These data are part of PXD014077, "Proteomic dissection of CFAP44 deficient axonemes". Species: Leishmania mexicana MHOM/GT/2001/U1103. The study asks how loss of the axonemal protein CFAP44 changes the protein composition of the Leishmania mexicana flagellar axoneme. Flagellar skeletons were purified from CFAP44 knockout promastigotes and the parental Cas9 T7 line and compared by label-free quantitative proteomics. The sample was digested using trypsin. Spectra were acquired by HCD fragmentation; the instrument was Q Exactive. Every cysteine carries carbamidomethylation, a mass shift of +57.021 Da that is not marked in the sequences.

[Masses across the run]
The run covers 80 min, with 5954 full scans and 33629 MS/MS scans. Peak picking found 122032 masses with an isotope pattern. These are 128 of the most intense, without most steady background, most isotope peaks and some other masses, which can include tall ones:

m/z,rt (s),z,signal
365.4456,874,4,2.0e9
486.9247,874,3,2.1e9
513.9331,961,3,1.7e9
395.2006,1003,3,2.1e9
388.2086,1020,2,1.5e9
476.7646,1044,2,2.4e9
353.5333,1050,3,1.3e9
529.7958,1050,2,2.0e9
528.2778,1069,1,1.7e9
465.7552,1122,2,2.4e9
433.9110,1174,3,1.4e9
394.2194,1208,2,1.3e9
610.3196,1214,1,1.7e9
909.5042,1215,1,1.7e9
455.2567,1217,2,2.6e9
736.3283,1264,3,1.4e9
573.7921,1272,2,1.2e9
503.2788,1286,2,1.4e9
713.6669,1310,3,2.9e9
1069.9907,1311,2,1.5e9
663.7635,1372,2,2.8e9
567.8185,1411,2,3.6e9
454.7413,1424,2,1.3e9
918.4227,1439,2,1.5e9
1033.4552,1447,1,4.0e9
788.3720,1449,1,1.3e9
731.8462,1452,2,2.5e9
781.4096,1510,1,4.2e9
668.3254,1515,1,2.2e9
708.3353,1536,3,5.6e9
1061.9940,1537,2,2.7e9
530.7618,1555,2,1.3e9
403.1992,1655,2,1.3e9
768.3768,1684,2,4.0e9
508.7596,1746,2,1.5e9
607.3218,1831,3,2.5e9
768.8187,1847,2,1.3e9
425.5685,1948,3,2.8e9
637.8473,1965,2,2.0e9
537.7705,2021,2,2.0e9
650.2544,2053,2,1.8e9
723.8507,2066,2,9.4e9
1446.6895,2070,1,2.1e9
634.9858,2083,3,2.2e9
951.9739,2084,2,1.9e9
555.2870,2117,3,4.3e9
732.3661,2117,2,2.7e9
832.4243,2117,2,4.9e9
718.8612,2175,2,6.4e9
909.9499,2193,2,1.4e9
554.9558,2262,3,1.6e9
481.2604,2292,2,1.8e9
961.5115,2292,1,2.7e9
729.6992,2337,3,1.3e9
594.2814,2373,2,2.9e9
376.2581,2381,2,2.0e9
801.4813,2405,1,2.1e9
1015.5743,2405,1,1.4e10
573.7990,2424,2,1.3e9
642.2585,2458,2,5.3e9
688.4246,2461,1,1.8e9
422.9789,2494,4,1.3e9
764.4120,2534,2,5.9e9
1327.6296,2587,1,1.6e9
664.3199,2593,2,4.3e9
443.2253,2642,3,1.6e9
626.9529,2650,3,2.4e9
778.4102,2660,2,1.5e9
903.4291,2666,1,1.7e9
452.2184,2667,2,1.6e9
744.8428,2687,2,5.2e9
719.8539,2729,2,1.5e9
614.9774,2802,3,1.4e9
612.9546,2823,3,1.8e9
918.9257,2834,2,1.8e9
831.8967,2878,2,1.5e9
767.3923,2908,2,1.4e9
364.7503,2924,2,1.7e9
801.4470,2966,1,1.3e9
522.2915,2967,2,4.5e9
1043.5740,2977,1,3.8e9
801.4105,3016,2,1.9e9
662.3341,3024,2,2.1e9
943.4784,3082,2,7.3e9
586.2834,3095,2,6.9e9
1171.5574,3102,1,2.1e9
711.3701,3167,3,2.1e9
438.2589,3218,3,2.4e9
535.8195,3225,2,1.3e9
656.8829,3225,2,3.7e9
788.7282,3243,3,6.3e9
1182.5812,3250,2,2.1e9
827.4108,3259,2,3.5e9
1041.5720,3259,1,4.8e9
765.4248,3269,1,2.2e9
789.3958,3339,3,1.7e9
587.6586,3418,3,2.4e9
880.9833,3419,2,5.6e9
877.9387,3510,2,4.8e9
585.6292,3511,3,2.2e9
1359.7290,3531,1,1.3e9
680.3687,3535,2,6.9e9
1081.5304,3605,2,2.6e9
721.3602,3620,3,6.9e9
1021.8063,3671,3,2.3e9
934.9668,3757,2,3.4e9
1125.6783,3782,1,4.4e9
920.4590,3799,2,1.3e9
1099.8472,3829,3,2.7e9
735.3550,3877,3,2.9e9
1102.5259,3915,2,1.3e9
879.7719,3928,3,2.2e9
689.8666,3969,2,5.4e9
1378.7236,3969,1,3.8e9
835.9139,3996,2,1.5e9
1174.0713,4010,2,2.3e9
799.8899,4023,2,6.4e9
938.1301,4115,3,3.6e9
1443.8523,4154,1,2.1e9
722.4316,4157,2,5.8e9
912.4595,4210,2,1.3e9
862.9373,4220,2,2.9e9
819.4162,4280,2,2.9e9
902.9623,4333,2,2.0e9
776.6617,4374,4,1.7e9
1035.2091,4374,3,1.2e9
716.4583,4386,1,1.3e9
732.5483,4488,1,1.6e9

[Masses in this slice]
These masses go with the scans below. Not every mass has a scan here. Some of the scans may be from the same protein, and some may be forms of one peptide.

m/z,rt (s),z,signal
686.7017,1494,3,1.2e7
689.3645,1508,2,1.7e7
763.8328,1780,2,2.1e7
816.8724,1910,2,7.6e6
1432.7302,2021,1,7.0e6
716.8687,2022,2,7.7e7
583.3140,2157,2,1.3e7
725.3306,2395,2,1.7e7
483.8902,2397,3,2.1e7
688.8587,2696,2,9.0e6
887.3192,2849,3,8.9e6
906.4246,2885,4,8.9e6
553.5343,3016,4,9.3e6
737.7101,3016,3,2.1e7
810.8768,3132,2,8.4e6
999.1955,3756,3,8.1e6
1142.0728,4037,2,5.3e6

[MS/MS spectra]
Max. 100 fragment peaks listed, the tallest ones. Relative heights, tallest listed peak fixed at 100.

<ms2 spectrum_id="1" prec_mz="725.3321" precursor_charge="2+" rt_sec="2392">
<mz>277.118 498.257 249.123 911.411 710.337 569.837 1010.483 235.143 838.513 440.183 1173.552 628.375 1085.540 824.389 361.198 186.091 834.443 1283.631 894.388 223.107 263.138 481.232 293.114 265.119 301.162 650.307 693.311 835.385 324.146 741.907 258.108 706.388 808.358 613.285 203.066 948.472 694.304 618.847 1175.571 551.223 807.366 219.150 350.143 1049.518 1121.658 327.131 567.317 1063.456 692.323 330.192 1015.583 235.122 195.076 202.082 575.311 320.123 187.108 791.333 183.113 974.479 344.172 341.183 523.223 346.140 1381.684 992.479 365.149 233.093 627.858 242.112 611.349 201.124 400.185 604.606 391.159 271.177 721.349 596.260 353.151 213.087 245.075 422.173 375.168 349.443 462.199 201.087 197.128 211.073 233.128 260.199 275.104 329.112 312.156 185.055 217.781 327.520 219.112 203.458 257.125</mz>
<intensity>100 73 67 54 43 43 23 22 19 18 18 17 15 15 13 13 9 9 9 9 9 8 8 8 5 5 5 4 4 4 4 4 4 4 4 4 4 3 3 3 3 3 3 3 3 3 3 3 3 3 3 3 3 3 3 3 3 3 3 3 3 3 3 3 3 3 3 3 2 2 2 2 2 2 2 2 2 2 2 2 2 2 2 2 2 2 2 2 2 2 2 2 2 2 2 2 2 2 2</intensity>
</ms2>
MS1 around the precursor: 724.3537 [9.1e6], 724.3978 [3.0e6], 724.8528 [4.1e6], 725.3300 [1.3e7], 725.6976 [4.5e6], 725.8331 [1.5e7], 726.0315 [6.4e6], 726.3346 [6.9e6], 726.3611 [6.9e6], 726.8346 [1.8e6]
Labelled peaks:
  361.198 y2+ +WR
  498.257 y3+ +H
  613.285 y4+ +D
  710.337 y5+ +P
  824.389 y6+ +N
  911.411 y7+ +S
  1010.483 y8+ +V
  1173.552 y9+ +Y
  277.118 b2+ +FE
  440.183 b3+ +Y
  344.172 y2-NH3+
  481.232 y3-NH3+
  596.260 y4-NH3+
  692.323 y5-H2O+
  693.311 y5-NH3+
  894.388 y7-NH3+
  992.479 y8-H2O+
  422.173 b3-H2O+
  249.123 a2+
  187.108 VS internal
  202.082 SN internal
  213.087 PD internal
  235.143 YV-CO internal
  263.138 YV internal
  265.119 EY-CO internal
  275.104 EY-H2O internal
  293.114 EY internal
  324.146 HW internal
  327.131 NPD internal
  350.143 PDH internal
Candidates:
1) FEYVSNPDHWR | near certain
From: Paraflagellar rod component (LMXM_32_0610, E9B3P3)

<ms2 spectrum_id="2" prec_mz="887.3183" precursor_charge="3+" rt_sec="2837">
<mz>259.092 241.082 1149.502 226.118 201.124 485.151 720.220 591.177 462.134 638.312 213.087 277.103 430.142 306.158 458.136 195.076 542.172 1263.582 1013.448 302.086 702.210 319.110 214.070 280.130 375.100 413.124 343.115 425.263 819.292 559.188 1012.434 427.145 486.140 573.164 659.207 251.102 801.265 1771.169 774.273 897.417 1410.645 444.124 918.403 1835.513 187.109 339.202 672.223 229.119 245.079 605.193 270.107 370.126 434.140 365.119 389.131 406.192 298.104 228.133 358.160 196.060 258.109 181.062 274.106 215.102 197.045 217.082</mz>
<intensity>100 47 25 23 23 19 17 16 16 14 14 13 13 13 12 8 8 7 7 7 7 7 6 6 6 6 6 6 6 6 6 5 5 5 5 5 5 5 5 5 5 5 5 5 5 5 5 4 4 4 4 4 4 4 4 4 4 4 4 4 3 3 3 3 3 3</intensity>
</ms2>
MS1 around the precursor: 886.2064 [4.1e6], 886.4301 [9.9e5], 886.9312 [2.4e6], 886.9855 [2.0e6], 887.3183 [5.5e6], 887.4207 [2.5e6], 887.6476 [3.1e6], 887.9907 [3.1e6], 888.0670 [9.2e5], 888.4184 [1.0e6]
Labelled peaks: none
Candidates: unidentified

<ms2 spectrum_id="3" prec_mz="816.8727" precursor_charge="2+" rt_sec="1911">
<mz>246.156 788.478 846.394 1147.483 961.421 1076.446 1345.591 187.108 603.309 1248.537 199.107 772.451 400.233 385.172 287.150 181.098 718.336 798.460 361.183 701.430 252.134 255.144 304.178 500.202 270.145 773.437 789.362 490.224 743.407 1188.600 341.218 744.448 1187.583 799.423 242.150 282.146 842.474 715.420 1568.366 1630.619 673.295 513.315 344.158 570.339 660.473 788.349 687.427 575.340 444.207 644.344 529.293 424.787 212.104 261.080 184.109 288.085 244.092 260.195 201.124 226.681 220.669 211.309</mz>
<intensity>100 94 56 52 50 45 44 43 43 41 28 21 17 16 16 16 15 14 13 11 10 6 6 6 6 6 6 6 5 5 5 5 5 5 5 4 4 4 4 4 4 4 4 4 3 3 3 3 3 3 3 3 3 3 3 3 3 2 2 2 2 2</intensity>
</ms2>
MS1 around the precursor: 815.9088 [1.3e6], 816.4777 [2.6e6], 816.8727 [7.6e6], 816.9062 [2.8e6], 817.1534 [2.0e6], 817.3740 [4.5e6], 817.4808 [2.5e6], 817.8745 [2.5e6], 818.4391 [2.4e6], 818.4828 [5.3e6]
Labelled peaks:
  246.156 y2+ +AR
  361.183 y3+ +D
  490.224 y4+ +E
  603.309 y5+ +L
  718.336 y6+ +D
  846.394 y8+ +GA
  961.421 y9+ +D
  1076.446 y10+ +D
  1147.483 y11+ +A
  1248.537 y12+ +T
  1345.591 y13+ +P
  673.295 y13++
  187.108 b2+ +SV
  344.158 y3-NH3+
  270.145 b3-H2O+
  181.098 TP-H2O internal
  199.107 TP internal
  201.124 VT internal
  244.092 DGA internal
  385.172 PTAD internal
Candidates:
1) SVTPTADDGADLEDAR | near certain
From: Uncharacterized protein (LMXM_10_0280, E9AN38)

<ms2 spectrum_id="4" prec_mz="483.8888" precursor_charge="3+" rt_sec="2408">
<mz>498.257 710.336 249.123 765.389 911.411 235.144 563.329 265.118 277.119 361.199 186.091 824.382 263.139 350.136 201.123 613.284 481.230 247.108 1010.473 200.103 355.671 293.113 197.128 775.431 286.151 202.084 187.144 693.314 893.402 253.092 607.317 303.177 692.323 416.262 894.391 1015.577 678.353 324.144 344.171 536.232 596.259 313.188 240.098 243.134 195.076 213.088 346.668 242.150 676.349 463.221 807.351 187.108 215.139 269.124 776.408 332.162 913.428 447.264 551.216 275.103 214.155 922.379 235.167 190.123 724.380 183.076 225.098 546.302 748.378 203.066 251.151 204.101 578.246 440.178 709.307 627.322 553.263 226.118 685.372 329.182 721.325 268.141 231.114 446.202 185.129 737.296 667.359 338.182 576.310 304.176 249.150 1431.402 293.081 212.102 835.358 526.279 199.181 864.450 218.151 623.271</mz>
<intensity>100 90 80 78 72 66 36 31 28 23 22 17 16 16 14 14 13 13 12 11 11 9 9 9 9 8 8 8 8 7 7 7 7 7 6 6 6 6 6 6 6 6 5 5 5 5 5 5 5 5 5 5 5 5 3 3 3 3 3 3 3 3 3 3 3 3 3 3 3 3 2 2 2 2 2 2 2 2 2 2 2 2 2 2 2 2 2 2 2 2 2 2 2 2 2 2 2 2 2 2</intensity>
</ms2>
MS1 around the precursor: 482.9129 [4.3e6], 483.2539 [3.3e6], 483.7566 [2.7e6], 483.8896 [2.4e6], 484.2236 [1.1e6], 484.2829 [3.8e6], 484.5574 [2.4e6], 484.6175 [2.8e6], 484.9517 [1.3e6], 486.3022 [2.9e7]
The same neutral mass as scan 1, in a different charge state and at about the same time. Recurring here: scan 1's b3+, y2+, y3+, y4+, y5+, y6+, y7+ and y8+.
Labelled peaks:
  361.199 y2+ +WR
  498.257 y3+ +H
  613.284 y4+ +D
  710.336 y5+ +P
  355.671 y5++
  824.382 y6+ +N
  911.411 y7+ +S
  1010.473 y8+ +V
  277.119 b2+ +FE
  440.178 b3+ +Y
  344.171 y2-NH3+
  481.230 y3-NH3+
  596.259 y4-NH3+
  692.323 y5-H2O+
  693.314 y5-NH3+
  346.668 y5-H2O++
  807.351 y6-NH3+
  893.402 y7-H2O+
  894.391 y7-NH3+
  536.232 b9-H2O++
  249.123 a2+
  187.108 VS internal
  202.084 SN internal
  212.102 NP internal
  213.088 PD internal
  225.098 DH-CO internal
  235.144 YV-CO internal
  253.092 DH internal
  263.139 YV internal
  265.118 EY-CO internal
  275.103 EY-H2O internal
  293.113 EY internal
  324.144 HW internal
Candidates:
1) FEYVSNPDHWR | near certain
From: Paraflagellar rod component (LMXM_32_0610, E9B3P3)
Likely interfering peptide: TVSDFLQR, 2+, precursor 483.26. Ions: b2+ 201.123, y2+ 303.177, y3+ 416.262, y4+ 563.329, y5+ 678.353, y6+ 765.389

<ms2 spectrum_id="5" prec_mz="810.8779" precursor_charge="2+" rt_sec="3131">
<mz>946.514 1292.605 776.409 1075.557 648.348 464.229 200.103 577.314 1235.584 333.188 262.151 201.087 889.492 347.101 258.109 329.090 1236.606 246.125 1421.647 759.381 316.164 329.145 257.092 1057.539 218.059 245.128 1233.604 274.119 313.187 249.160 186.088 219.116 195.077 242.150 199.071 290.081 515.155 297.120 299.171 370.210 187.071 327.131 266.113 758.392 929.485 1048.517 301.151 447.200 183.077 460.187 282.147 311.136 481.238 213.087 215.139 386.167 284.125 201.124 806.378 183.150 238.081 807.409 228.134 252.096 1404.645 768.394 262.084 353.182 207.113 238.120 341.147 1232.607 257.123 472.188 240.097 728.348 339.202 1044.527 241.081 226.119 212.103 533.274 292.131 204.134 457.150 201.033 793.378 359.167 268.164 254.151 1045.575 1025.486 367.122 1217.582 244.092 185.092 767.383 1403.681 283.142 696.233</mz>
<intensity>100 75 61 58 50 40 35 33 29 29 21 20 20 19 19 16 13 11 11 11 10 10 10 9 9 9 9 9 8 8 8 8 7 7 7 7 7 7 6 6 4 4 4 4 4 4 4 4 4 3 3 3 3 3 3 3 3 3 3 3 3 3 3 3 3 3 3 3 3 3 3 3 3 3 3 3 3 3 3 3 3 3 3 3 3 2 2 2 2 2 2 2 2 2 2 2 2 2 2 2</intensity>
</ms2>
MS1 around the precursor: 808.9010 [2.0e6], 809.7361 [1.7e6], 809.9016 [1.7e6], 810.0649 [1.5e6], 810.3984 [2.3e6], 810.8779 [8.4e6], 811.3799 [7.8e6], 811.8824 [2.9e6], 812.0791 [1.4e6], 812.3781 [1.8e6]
Labelled peaks:
  262.151 y2+ +SR
  333.188 y3+ +A
  464.229 y4+ +M
  577.314 y5+ +L
  648.348 y6+ +A
  776.409 y7+ +Q
  889.492 y8+ +L
  946.514 y9+ +G
  1075.557 y10+ +E
  1235.584 y11+ +C
  1292.605 y12+ +G
  1421.647 y13+ +E
  200.103 b3+ +AGA
  329.145 b4+ +E
  386.167 b5+ +G
  245.128 y2-NH3+
  316.164 y3-NH3+
  447.200 y4-NH3+
  758.392 y7-H2O+
  759.381 y7-NH3+
  929.485 y9-NH3+
  1057.539 y10-H2O+
  1217.582 y11-H2O+
  311.136 b4-H2O+
  301.151 a4+
  183.077 AE-H2O internal
  187.071 EG internal
  201.087 AE internal
  218.059 GC internal
  240.097 GAE-H2O internal
  242.150 LQ internal
  258.109 GAE internal
  262.084 CE-CO internal
  290.081 CE internal
  299.171 GLQ internal
  313.187 LQA internal
  329.090 EGC-H2O internal
  347.101 EGC internal
  370.210 GLQA internal
  460.187 CEGL internal
Candidates:
1) AGAEGCEGLQALMASR | near certain
From: Uncharacterized protein (LMXM_10_0280, E9AN38)

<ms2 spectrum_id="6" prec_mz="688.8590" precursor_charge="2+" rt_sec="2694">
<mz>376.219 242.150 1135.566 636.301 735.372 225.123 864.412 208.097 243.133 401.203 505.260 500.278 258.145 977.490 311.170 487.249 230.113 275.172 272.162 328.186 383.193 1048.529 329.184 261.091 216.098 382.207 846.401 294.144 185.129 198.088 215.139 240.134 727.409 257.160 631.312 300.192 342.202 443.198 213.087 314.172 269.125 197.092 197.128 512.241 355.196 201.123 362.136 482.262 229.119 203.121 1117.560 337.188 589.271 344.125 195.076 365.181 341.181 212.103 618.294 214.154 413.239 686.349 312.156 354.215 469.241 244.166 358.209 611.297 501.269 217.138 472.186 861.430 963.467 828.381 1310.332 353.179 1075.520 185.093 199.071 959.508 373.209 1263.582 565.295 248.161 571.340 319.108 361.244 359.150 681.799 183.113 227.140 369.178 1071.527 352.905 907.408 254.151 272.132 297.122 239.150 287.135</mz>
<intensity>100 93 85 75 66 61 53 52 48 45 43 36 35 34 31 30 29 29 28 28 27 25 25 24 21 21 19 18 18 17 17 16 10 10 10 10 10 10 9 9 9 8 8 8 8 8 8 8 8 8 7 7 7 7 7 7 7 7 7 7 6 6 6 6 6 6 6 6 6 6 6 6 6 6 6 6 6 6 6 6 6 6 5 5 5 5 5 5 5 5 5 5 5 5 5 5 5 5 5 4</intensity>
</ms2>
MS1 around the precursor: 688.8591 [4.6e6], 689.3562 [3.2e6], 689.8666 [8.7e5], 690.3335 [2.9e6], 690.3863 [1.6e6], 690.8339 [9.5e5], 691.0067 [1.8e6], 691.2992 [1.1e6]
Labelled peaks:
  275.172 y2+ +QK
  376.219 y3+ +T
  505.260 y4+ +E
  636.301 y5+ +M
  735.372 y6+ +V
  864.412 y7+ +E
  977.490 y8+ +L
  1048.529 y9+ +A
  1135.566 y10+ +S
  242.150 b2+ +LQ
  329.184 b3+ +S
  257.160 y2-H2O+
  258.145 y2-NH3+
  358.209 y3-H2O+
  487.249 y4-H2O+
  618.294 y5-H2O+
  846.401 y7-H2O+
  1117.560 y10-H2O+
  225.123 b2-NH3+
  311.170 b3-H2O+
  312.156 b3-NH3+
  382.207 b4-H2O+
  383.193 b4-NH3+
  214.154 a2+
  185.129 AL internal
  198.088 QS-H2O internal
  201.123 EV-CO internal
  212.103 TQ-H2O internal
  215.139 LE-CO internal
  216.098 QS internal
  229.119 EV internal
  230.113 TQ internal
  243.133 LE internal
  254.151 SAL-H2O internal
  261.091 ME internal
  269.125 QSA-H2O internal
  272.162 SAL internal
  287.135 QSA internal
  314.172 ALE internal
  342.202 LEV internal
  344.125 MET-H2O internal
  362.136 MET internal
  401.203 SALE internal
  413.239 ALEV internal
Candidates:
1) LQSALEVMETQK | near certain
From: Uncharacterized protein (LMXM_10_0280, E9AN38)

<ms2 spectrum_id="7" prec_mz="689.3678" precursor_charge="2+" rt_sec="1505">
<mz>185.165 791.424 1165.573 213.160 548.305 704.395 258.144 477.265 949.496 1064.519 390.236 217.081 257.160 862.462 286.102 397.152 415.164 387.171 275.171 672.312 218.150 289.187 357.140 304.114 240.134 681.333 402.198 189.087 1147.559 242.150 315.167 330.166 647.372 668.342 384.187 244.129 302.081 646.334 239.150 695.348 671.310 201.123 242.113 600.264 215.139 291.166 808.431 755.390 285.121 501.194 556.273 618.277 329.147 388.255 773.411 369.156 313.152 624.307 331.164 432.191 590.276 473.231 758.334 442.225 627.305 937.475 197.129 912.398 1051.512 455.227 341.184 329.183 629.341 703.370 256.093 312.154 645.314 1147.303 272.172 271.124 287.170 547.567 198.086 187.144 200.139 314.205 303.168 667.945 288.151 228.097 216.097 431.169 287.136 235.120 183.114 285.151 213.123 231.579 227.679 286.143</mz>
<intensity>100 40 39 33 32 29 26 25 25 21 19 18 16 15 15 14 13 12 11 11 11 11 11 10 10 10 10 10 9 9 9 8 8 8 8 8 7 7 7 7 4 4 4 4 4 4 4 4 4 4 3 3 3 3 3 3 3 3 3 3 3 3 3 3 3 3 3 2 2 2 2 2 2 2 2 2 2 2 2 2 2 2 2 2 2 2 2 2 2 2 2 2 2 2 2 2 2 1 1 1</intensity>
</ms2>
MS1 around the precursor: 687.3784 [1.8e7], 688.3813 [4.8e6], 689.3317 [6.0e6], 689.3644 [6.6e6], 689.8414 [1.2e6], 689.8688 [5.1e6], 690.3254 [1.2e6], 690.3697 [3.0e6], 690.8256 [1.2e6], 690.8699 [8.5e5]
Labelled peaks:
  218.150 y2+ +AK
  289.187 y3+ +A
  390.236 y4+ +T
  477.265 y5+ +S
  548.305 y6+ +A
  647.372 y7+ +V
  704.395 y8+ +G
  791.424 y9+ +S
  862.462 y10+ +A
  949.496 y11+ +S
  1064.519 y12+ +D
  1165.573 y13+ +T
  213.160 b2+ +VI
  314.205 b3+ +T
  200.139 y2-H2O+
  201.123 y2-NH3+
  773.411 y9-H2O+
  1147.559 y13-H2O+
  185.165 a2+
  187.144 IT-CO internal
  189.087 ST internal
  197.129 IT-H2O internal
  198.086 ASG-H2O internal
  215.139 IT internal
  216.097 ASG internal
  217.081 TD internal
  240.134 VAS-H2O internal
  244.129 SGV internal
  258.144 VAS internal
  286.102 TDS-H2O internal
  304.114 TDS internal
  312.154 ITD-H2O internal
  315.167 ASGV internal
  330.166 ITD internal
Candidates:
1) VITDSASGVASTAAK | near certain
From: Protein kinase domain-containing protein (LMXM_31_0250, E9B2E6)

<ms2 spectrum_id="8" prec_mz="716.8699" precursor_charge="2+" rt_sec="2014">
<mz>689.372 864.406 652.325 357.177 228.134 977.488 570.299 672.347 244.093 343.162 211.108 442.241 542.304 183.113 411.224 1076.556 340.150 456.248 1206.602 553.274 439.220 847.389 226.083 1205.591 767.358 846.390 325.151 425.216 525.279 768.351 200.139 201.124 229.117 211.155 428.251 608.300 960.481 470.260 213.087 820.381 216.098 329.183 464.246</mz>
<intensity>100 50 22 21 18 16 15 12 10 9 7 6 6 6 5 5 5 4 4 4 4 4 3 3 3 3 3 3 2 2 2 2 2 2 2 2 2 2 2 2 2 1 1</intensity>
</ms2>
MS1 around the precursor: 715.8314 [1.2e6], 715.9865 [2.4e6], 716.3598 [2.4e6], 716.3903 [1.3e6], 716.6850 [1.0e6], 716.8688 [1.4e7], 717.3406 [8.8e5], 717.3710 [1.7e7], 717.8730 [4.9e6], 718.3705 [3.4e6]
Labelled peaks:
  464.246 y4+
  652.325 y6+ +ST
  767.358 y7+ +D
  864.406 y8+ +P
  977.488 y9+ +L
  1076.556 y10+ +V
  1205.591 y11+ +E
  228.134 b2+ +LN
  357.177 b3+ +E
  456.248 b4+ +V
  846.390 y8-H2O+
  211.108 b2-NH3+
  340.150 b3-NH3+
  439.220 b4-NH3+
  200.139 a2+
  329.183 a3+
  428.251 a4+
  201.124 EV-CO internal
  213.087 PD internal
  216.098 NE-CO internal
  226.083 NE-H2O internal
  229.117 EV internal
  244.093 NE internal
  325.151 NEV-H2O internal
  343.162 NEV internal
  1206.602 y11+ 13C
Candidates:
1) LNEVLPDSTTSTR | near certain
From: Paraflagellar rod component (LMXM_32_0610, E9B3P3)

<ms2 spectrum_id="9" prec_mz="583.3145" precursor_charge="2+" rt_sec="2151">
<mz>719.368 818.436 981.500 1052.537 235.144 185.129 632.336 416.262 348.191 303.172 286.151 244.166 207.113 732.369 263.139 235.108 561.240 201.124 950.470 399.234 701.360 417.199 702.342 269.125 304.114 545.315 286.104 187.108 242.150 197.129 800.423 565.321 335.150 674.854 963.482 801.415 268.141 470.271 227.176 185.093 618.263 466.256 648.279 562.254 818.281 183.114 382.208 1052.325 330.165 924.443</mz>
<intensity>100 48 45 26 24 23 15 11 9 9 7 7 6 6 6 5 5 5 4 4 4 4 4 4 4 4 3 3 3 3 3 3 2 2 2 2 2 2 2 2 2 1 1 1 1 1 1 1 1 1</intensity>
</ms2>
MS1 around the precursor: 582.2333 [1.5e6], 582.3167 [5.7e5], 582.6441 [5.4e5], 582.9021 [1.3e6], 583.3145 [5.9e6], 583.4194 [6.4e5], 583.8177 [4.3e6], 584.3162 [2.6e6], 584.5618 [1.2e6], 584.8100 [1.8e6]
Labelled peaks:
  416.262 y3+ +LQR
  632.336 y5+ +SE
  719.368 y6+ +S
  818.436 y7+ +V
  981.500 y8+ +Y
  1052.537 y9+ +A
  185.129 b2+ +IA
  348.191 b3+ +Y
  286.151 y2-NH3+
  399.234 y3-NH3+
  701.360 y6-H2O+
  702.342 y6-NH3+
  800.423 y7-H2O+
  801.415 y7-NH3+
  963.482 y8-H2O+
  187.108 VS internal
  207.113 AY-CO internal
  235.108 AY internal
  235.144 YV-CO internal
  242.150 LQ internal
  263.139 YV internal
  286.104 SSE-H2O internal
  304.114 SSE internal
  330.165 SEL internal
  417.199 SSEL internal
Candidates:
1) IAYVSSELQR | near certain
From: Uncharacterized protein (LMXM_10_0280, E9AN38)

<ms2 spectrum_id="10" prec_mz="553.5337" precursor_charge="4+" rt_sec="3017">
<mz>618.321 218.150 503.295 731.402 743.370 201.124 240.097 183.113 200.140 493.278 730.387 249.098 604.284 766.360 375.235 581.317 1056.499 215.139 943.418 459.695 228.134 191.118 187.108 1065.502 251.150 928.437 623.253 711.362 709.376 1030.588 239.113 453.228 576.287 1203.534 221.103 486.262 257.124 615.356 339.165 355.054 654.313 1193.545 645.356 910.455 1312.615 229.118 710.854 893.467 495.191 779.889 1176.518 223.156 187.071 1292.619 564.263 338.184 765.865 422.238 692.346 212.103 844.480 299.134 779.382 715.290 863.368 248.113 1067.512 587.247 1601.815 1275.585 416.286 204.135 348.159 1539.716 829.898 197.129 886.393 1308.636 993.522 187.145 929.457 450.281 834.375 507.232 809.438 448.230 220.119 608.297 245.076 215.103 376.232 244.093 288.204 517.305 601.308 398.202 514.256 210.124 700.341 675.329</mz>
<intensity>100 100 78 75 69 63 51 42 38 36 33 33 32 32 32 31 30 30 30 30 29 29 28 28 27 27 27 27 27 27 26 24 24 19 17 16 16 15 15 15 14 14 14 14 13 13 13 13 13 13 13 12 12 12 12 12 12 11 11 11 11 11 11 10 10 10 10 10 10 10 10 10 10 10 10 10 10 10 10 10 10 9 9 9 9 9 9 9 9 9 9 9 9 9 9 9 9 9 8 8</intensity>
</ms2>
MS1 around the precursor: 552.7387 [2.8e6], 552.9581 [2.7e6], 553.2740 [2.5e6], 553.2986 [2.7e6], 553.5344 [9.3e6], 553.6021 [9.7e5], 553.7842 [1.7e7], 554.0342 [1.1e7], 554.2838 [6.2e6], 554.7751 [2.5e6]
Labelled peaks:
  218.150 y2+ +AK
  183.113 y3++ +F
  422.238 y4+ +G
  493.278 y5+ +A
  608.297 y6+ +D
  654.313 y12++
  710.854 y13++ +L
  779.382 y14++ +H
  709.376 b12++
  200.140 y2-H2O+
  201.124 y2-NH3+
  1176.518 y11-H2O+
  779.889 y14++ 13C
Candidates:
1) GLQQVQHLLDREGEDAGFAK | very likely
From: Uncharacterized protein (LMXM_10_0280, E9AN38)

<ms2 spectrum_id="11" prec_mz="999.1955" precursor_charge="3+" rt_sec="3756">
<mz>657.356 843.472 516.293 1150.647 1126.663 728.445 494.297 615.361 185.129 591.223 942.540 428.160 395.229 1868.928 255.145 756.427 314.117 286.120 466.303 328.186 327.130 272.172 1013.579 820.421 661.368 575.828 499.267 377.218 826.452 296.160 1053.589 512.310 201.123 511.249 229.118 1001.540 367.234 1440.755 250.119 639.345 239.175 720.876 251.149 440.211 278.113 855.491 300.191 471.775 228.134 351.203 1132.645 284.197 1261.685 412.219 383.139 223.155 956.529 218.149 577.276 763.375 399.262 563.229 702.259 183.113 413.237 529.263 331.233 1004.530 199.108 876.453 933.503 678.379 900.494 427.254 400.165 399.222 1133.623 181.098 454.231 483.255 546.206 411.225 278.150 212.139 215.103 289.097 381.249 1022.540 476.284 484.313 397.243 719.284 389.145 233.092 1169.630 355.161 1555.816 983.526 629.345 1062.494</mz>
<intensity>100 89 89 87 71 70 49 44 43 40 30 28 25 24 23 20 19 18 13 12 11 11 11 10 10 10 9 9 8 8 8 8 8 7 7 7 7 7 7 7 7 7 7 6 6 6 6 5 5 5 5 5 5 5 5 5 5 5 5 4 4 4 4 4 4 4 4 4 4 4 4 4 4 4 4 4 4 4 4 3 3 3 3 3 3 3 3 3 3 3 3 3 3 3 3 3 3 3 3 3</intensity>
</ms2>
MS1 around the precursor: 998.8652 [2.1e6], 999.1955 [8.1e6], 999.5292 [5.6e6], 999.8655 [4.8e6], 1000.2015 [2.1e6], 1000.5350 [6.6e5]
Labelled peaks:
  218.149 y2+ +AK
  577.276 y5+ +CQA
  763.375 y7+ +SV
  876.453 y8+ +L
  1440.755 y13+
  720.876 y13++
  251.149 b2+ +HL
  661.368 b6+
  900.494 b9+ +PAA
  1001.540 b10+ +T
  1169.630 b12+ +PA
  1555.816 b16+
  201.123 y2-NH3+
  983.526 b10-H2O+
  223.155 a2+
Candidates:
1) HLPELAPAATPAVADTPPEQLLSVCQAAK | very likely
From: Uncharacterized protein (LMXM_10_0280, E9AN38)

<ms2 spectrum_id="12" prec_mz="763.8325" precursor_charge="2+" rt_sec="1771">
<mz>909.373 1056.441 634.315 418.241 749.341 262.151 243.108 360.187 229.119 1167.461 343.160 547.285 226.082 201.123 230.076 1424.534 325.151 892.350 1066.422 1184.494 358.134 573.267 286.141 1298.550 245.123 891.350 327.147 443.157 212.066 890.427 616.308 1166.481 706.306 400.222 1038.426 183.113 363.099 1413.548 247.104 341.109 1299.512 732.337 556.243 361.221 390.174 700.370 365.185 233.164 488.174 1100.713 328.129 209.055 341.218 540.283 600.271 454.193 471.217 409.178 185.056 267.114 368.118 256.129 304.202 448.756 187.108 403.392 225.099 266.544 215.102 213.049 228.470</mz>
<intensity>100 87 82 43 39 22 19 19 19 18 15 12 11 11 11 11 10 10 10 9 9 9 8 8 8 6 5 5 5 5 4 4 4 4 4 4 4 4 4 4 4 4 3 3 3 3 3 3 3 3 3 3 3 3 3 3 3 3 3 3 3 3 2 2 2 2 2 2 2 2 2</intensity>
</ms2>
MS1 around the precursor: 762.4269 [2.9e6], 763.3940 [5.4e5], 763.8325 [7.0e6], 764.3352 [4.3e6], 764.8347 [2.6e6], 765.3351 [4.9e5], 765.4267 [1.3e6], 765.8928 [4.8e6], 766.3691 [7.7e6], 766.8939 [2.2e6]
Labelled peaks:
  262.151 y2+ +SR
  361.221 y3+ +V
  418.241 y4+ +G
  547.285 y5+ +E
  634.315 y6+ +S
  749.341 y7+ +D
  909.373 y8+ +C
  1056.441 y9+ +F
  1184.494 y10+ +Q
  1298.550 y11+ +N
  1413.548 y12+ +D
  229.119 b2+ +LD
  343.160 b3+ +N
  471.217 b4+ +Q
  245.123 y2-NH3+
  400.222 y4-H2O+
  616.308 y6-H2O+
  891.350 y8-H2O+
  892.350 y8-NH3+
  1038.426 y9-H2O+
  1166.481 y10-H2O+
  1167.461 y10-NH3+
  325.151 b3-H2O+
  454.193 b4-NH3+
  600.271 b5-H2O+
  201.123 a2+
  187.108 VS internal
  230.076 DN internal
  243.108 NQ internal
  286.141 EGV internal
  358.134 DNQ internal
  363.099 CDS internal
  390.174 NQF internal
Candidates:
1) LDNQFCDSEGVSR | near certain
From: Paraflagellar rod component (LMXM_32_0610, E9B3P3)

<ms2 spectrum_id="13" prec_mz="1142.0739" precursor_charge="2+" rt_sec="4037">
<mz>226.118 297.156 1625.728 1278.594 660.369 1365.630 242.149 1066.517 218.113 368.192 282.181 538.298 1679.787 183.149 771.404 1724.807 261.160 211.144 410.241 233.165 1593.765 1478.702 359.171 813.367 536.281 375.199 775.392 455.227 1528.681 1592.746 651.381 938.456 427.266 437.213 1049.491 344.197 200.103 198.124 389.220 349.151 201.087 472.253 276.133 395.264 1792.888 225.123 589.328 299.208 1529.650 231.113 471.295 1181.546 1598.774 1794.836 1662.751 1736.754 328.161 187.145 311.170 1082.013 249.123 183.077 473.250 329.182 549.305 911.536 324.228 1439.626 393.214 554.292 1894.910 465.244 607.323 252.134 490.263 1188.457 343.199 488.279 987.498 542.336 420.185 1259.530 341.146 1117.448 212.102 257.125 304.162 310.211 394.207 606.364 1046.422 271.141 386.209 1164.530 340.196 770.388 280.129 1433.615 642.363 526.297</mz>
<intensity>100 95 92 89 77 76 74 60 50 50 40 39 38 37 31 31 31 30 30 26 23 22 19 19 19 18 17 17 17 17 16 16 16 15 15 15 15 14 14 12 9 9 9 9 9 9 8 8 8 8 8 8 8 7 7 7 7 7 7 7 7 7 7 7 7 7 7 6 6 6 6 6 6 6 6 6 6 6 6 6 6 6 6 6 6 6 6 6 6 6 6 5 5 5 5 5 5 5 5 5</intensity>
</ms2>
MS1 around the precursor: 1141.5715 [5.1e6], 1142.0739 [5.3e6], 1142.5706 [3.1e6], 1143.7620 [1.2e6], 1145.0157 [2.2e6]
Labelled peaks:
  304.162 y2+ +ER
  375.199 y3+ +A
  488.279 y4+ +L
  589.328 y5+ +T
  660.369 y6+ +A
  775.392 y7+ +D
  938.456 y8+ +Y
  1066.517 y9+ +Q
  1181.546 y10+ +D
  1278.594 y11+ +P
  1365.630 y12+ +S
  1478.702 y13+ +L
  1592.746 y14+ +N
  1679.787 y15+ +S
  1792.888 y16+ +L
  242.149 b2+ +LQ
  389.220 b3+ +F
  490.263 b4+ +T
  1794.836 b16+
  642.363 y6-H2O+
  1049.491 y9-NH3+
  1164.530 y10-NH3+
  1662.751 y15-NH3+
  225.123 b2-NH3+
  472.253 b4-H2O+
  987.498 b9-NH3+
  341.146 PDQ internal
Candidates:
1) LQFTLSNLSPDQYDATLAER as its M+1 isotope | near certain
From: Uncharacterized protein (LMXM_10_0280, E9AN38)

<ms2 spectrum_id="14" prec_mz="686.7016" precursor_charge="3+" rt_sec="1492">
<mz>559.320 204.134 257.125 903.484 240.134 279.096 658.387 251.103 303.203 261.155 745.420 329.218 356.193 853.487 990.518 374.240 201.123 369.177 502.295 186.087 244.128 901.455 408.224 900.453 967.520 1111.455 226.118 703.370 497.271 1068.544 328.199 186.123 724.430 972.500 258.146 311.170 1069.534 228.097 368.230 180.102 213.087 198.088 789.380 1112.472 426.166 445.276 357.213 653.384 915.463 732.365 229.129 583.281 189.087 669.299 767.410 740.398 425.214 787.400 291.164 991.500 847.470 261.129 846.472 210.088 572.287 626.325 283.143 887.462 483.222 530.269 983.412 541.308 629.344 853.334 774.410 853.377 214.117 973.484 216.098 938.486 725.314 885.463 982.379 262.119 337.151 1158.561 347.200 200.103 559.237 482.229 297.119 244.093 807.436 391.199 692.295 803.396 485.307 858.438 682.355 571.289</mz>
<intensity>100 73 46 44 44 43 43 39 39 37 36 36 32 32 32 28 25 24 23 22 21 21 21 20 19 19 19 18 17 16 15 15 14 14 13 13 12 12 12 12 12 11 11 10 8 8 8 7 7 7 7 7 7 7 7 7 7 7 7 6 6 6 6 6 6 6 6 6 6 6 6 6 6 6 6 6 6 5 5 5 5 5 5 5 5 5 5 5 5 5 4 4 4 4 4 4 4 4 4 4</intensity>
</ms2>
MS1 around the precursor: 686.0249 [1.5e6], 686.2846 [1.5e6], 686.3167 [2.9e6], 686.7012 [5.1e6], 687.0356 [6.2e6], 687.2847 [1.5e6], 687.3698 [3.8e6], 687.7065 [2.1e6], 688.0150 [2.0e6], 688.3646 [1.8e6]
Labelled peaks:
  204.134 y2+ +GK
  303.203 y3+ +V
  374.240 y4+ +A
  445.276 y5+ +A
  502.295 y6+ +G
  559.320 y7+ +G
  658.387 y8+ +V
  745.420 y9+ +S
  846.472 y10+ +T
  903.484 y11+ +G
  990.518 y12+ +S
  787.400 y18++
  201.123 b2+ +LS
  258.146 b3+ +G
  357.213 b4+ +V
  485.307 b5+ +K
  724.430 b8+ +PAA
  853.487 b9+ +E
  967.520 b10+ +N
  186.123 y2-H2O+
  972.500 y12-H2O+
  973.484 y12-NH3+
  240.134 b3-H2O+
  329.218 a4+
  186.087 GGA internal
  189.087 TS internal
  198.088 NT-H2O internal
  200.103 GAA internal
  214.117 VGG internal
  216.098 NT internal
  226.118 SGV-H2O internal
  244.093 EN internal
  244.128 SGV internal
  257.125 GGAA internal
  368.230 KPAA internal
  369.177 PAAE internal
  483.222 PAAEN internal
  847.470 y10+ 13C
Candidates:
1) LSGVKPAAENTSGTSVGGAAVGK | near certain
From: Uncharacterized protein (LMXM_10_0280, E9AN38)

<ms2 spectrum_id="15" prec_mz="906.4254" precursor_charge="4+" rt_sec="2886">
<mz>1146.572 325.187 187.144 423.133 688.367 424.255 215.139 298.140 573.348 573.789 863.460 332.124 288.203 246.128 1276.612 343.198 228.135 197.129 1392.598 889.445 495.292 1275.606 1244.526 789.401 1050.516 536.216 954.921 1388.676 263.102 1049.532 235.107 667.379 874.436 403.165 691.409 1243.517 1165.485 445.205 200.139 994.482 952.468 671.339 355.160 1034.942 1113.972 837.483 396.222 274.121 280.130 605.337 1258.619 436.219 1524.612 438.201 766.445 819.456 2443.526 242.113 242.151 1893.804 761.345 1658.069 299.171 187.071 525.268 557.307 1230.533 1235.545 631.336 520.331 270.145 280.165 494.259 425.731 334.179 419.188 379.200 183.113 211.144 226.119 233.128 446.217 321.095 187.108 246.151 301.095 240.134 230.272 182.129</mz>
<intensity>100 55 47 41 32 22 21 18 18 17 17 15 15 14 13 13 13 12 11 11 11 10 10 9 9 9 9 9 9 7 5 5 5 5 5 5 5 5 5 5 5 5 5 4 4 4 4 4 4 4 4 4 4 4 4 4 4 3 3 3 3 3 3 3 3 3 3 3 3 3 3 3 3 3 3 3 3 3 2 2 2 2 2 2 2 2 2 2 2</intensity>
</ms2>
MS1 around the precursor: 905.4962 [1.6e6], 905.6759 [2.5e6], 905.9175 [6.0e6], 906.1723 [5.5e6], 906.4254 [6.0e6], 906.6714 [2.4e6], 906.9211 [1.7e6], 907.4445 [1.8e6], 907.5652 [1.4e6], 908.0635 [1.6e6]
Labelled peaks:
  573.348 y4+
  688.367 y5+ +D
  874.436 y7+ +AD
  761.345 y12++
  954.921 y16++
  1034.942 y17++ +C
  1113.972 y19++ +GT
  1243.517 y22++ +GTT
  215.139 b2+ +TL
  343.198 b3+ +Q
  667.379 b6+ +PVQ
  766.445 b7+ +V
  837.483 b8+ +A
  671.339 y5-NH3+
  994.482 y8-NH3+
  197.129 b2-H2O+
  325.187 b3-H2O+
  187.144 a2+
  240.134 APA internal
  280.130 PAE-H2O internal
  298.140 PAE internal
  299.171 QVA internal
  334.179 AVY internal
  355.160 PAEG internal
  396.222 QVAP internal
  424.255 PVQV internal
  495.292 PVQVA internal
Candidates:
1) TLQPVQVAPAEGTTGTCGCAVYESMHADDELRR as its M+3 isotope | very likely
From: Protein kinase domain-containing protein (LMXM_31_0250, E9B2E6)

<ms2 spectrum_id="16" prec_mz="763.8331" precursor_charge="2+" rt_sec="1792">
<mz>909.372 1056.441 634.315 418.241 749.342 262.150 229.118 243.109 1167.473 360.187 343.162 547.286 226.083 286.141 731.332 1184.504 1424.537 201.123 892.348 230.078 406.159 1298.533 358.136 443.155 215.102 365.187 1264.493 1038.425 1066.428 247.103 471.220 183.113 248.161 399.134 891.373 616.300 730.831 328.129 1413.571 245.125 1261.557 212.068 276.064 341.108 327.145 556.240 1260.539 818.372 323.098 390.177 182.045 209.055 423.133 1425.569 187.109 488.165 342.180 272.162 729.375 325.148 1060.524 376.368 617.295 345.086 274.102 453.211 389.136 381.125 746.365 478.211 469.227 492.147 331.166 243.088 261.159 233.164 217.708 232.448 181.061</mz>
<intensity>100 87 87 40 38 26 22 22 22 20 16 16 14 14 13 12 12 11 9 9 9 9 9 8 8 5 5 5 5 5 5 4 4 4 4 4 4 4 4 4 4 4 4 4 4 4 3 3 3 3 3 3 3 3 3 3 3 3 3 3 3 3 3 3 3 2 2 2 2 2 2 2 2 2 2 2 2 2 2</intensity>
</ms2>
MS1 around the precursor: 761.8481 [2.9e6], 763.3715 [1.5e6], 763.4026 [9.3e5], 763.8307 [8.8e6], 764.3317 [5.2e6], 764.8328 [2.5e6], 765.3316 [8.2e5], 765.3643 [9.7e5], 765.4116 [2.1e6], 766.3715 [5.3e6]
The same precursor as scan 12 and at about the same time. Recurring here: scan 12's y5+, y6+, y7+, y8+, y9+, y10+, y11+ and y12+.
Labelled peaks:
  262.150 y2+ +SR
  418.241 y4+ +GV
  547.286 y5+ +E
  634.315 y6+ +S
  749.342 y7+ +D
  909.372 y8+ +C
  1056.441 y9+ +F
  1184.504 y10+ +Q
  1298.533 y11+ +N
  1413.571 y12+ +D
  229.118 b2+ +LD
  343.162 b3+ +N
  471.220 b4+ +Q
  245.125 y2-NH3+
  616.300 y6-H2O+
  617.295 y6-NH3+
  731.332 y7-H2O+
  892.348 y8-NH3+
  1038.425 y9-H2O+
  1167.473 y10-NH3+
  325.148 b3-H2O+
  453.211 b4-H2O+
  201.123 a2+
  187.109 VS internal
  230.078 DN internal
  243.109 NQ internal
  274.102 SEG internal
  276.064 CD internal
  286.141 EGV internal
  358.136 DNQ internal
  390.177 NQF internal
  423.133 FCD internal
Candidates:
1) LDNQFCDSEGVSR | near certain
From: Paraflagellar rod component (LMXM_32_0610, E9B3P3)

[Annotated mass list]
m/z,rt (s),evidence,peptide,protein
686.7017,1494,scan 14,LSGVKPAAENTSGTSVGGAAVGK,Uncharacterized protein (E9AN38)
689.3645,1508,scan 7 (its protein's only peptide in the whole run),VITDSASGVASTAAK,Protein kinase domain-containing protein (E9B2E6) (rests on one peptide)
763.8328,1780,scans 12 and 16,LDNQFCDSEGVSR,Paraflagellar rod component (E9B3P3)
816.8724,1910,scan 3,SVTPTADDGADLEDAR,Uncharacterized protein (E9AN38)
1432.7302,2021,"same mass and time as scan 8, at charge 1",LNEVLPDSTTSTR,Paraflagellar rod component (E9B3P3)
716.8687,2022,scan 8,LNEVLPDSTTSTR,Paraflagellar rod component (E9B3P3)
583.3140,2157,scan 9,IAYVSSELQR,Uncharacterized protein (E9AN38)
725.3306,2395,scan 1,FEYVSNPDHWR,Paraflagellar rod component (E9B3P3)
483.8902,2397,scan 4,FEYVSNPDHWR,Paraflagellar rod component (E9B3P3)
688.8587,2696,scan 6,LQSALEVMETQK,Uncharacterized protein (E9AN38)
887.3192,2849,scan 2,unlabelled,-
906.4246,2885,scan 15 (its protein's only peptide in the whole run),TLQPVQVAPAEGTTGTCGCAVYESMHADDELRR as its M+3 isotope,Protein kinase domain-containing protein (E9B2E6) (rests on one peptide)
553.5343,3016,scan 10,GLQQVQHLLDREGEDAGFAK,Uncharacterized protein (E9AN38)
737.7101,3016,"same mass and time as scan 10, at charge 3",GLQQVQHLLDREGEDAGFAK,Uncharacterized protein (E9AN38)
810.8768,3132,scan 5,AGAEGCEGLQALMASR,Uncharacterized protein (E9AN38)
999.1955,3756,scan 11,HLPELAPAATPAVADTPPEQLLSVCQAAK,Uncharacterized protein (E9AN38)
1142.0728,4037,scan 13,LQFTLSNLSPDQYDATLAER as its M+1 isotope,Uncharacterized protein (E9AN38)

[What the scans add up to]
- Scans 1, 4, 8, 12 and 16: 3 peptides of Paraflagellar rod component (LMXM_32_0610, E9B3P3). These scans cover residues 30-42, 51-61 and 64-76 of its 125 residues.
- Scans 3, 5, 6, 9, 10, 11, 13 and 14: 8 peptides of Uncharacterized protein (LMXM_10_0280, E9AN38). These scans cover residues 258-280, 863-890, 1105-1124, 1192-1201, 1212-1240, 1571-1590 and 1672-1687 of its 2352 residues.
- Scans 7 and 15: 2 peptides of Protein kinase domain-containing protein (LMXM_31_0250, E9B2E6). These scans cover residues 216-248 and 1022-1036 of its 1702 residues.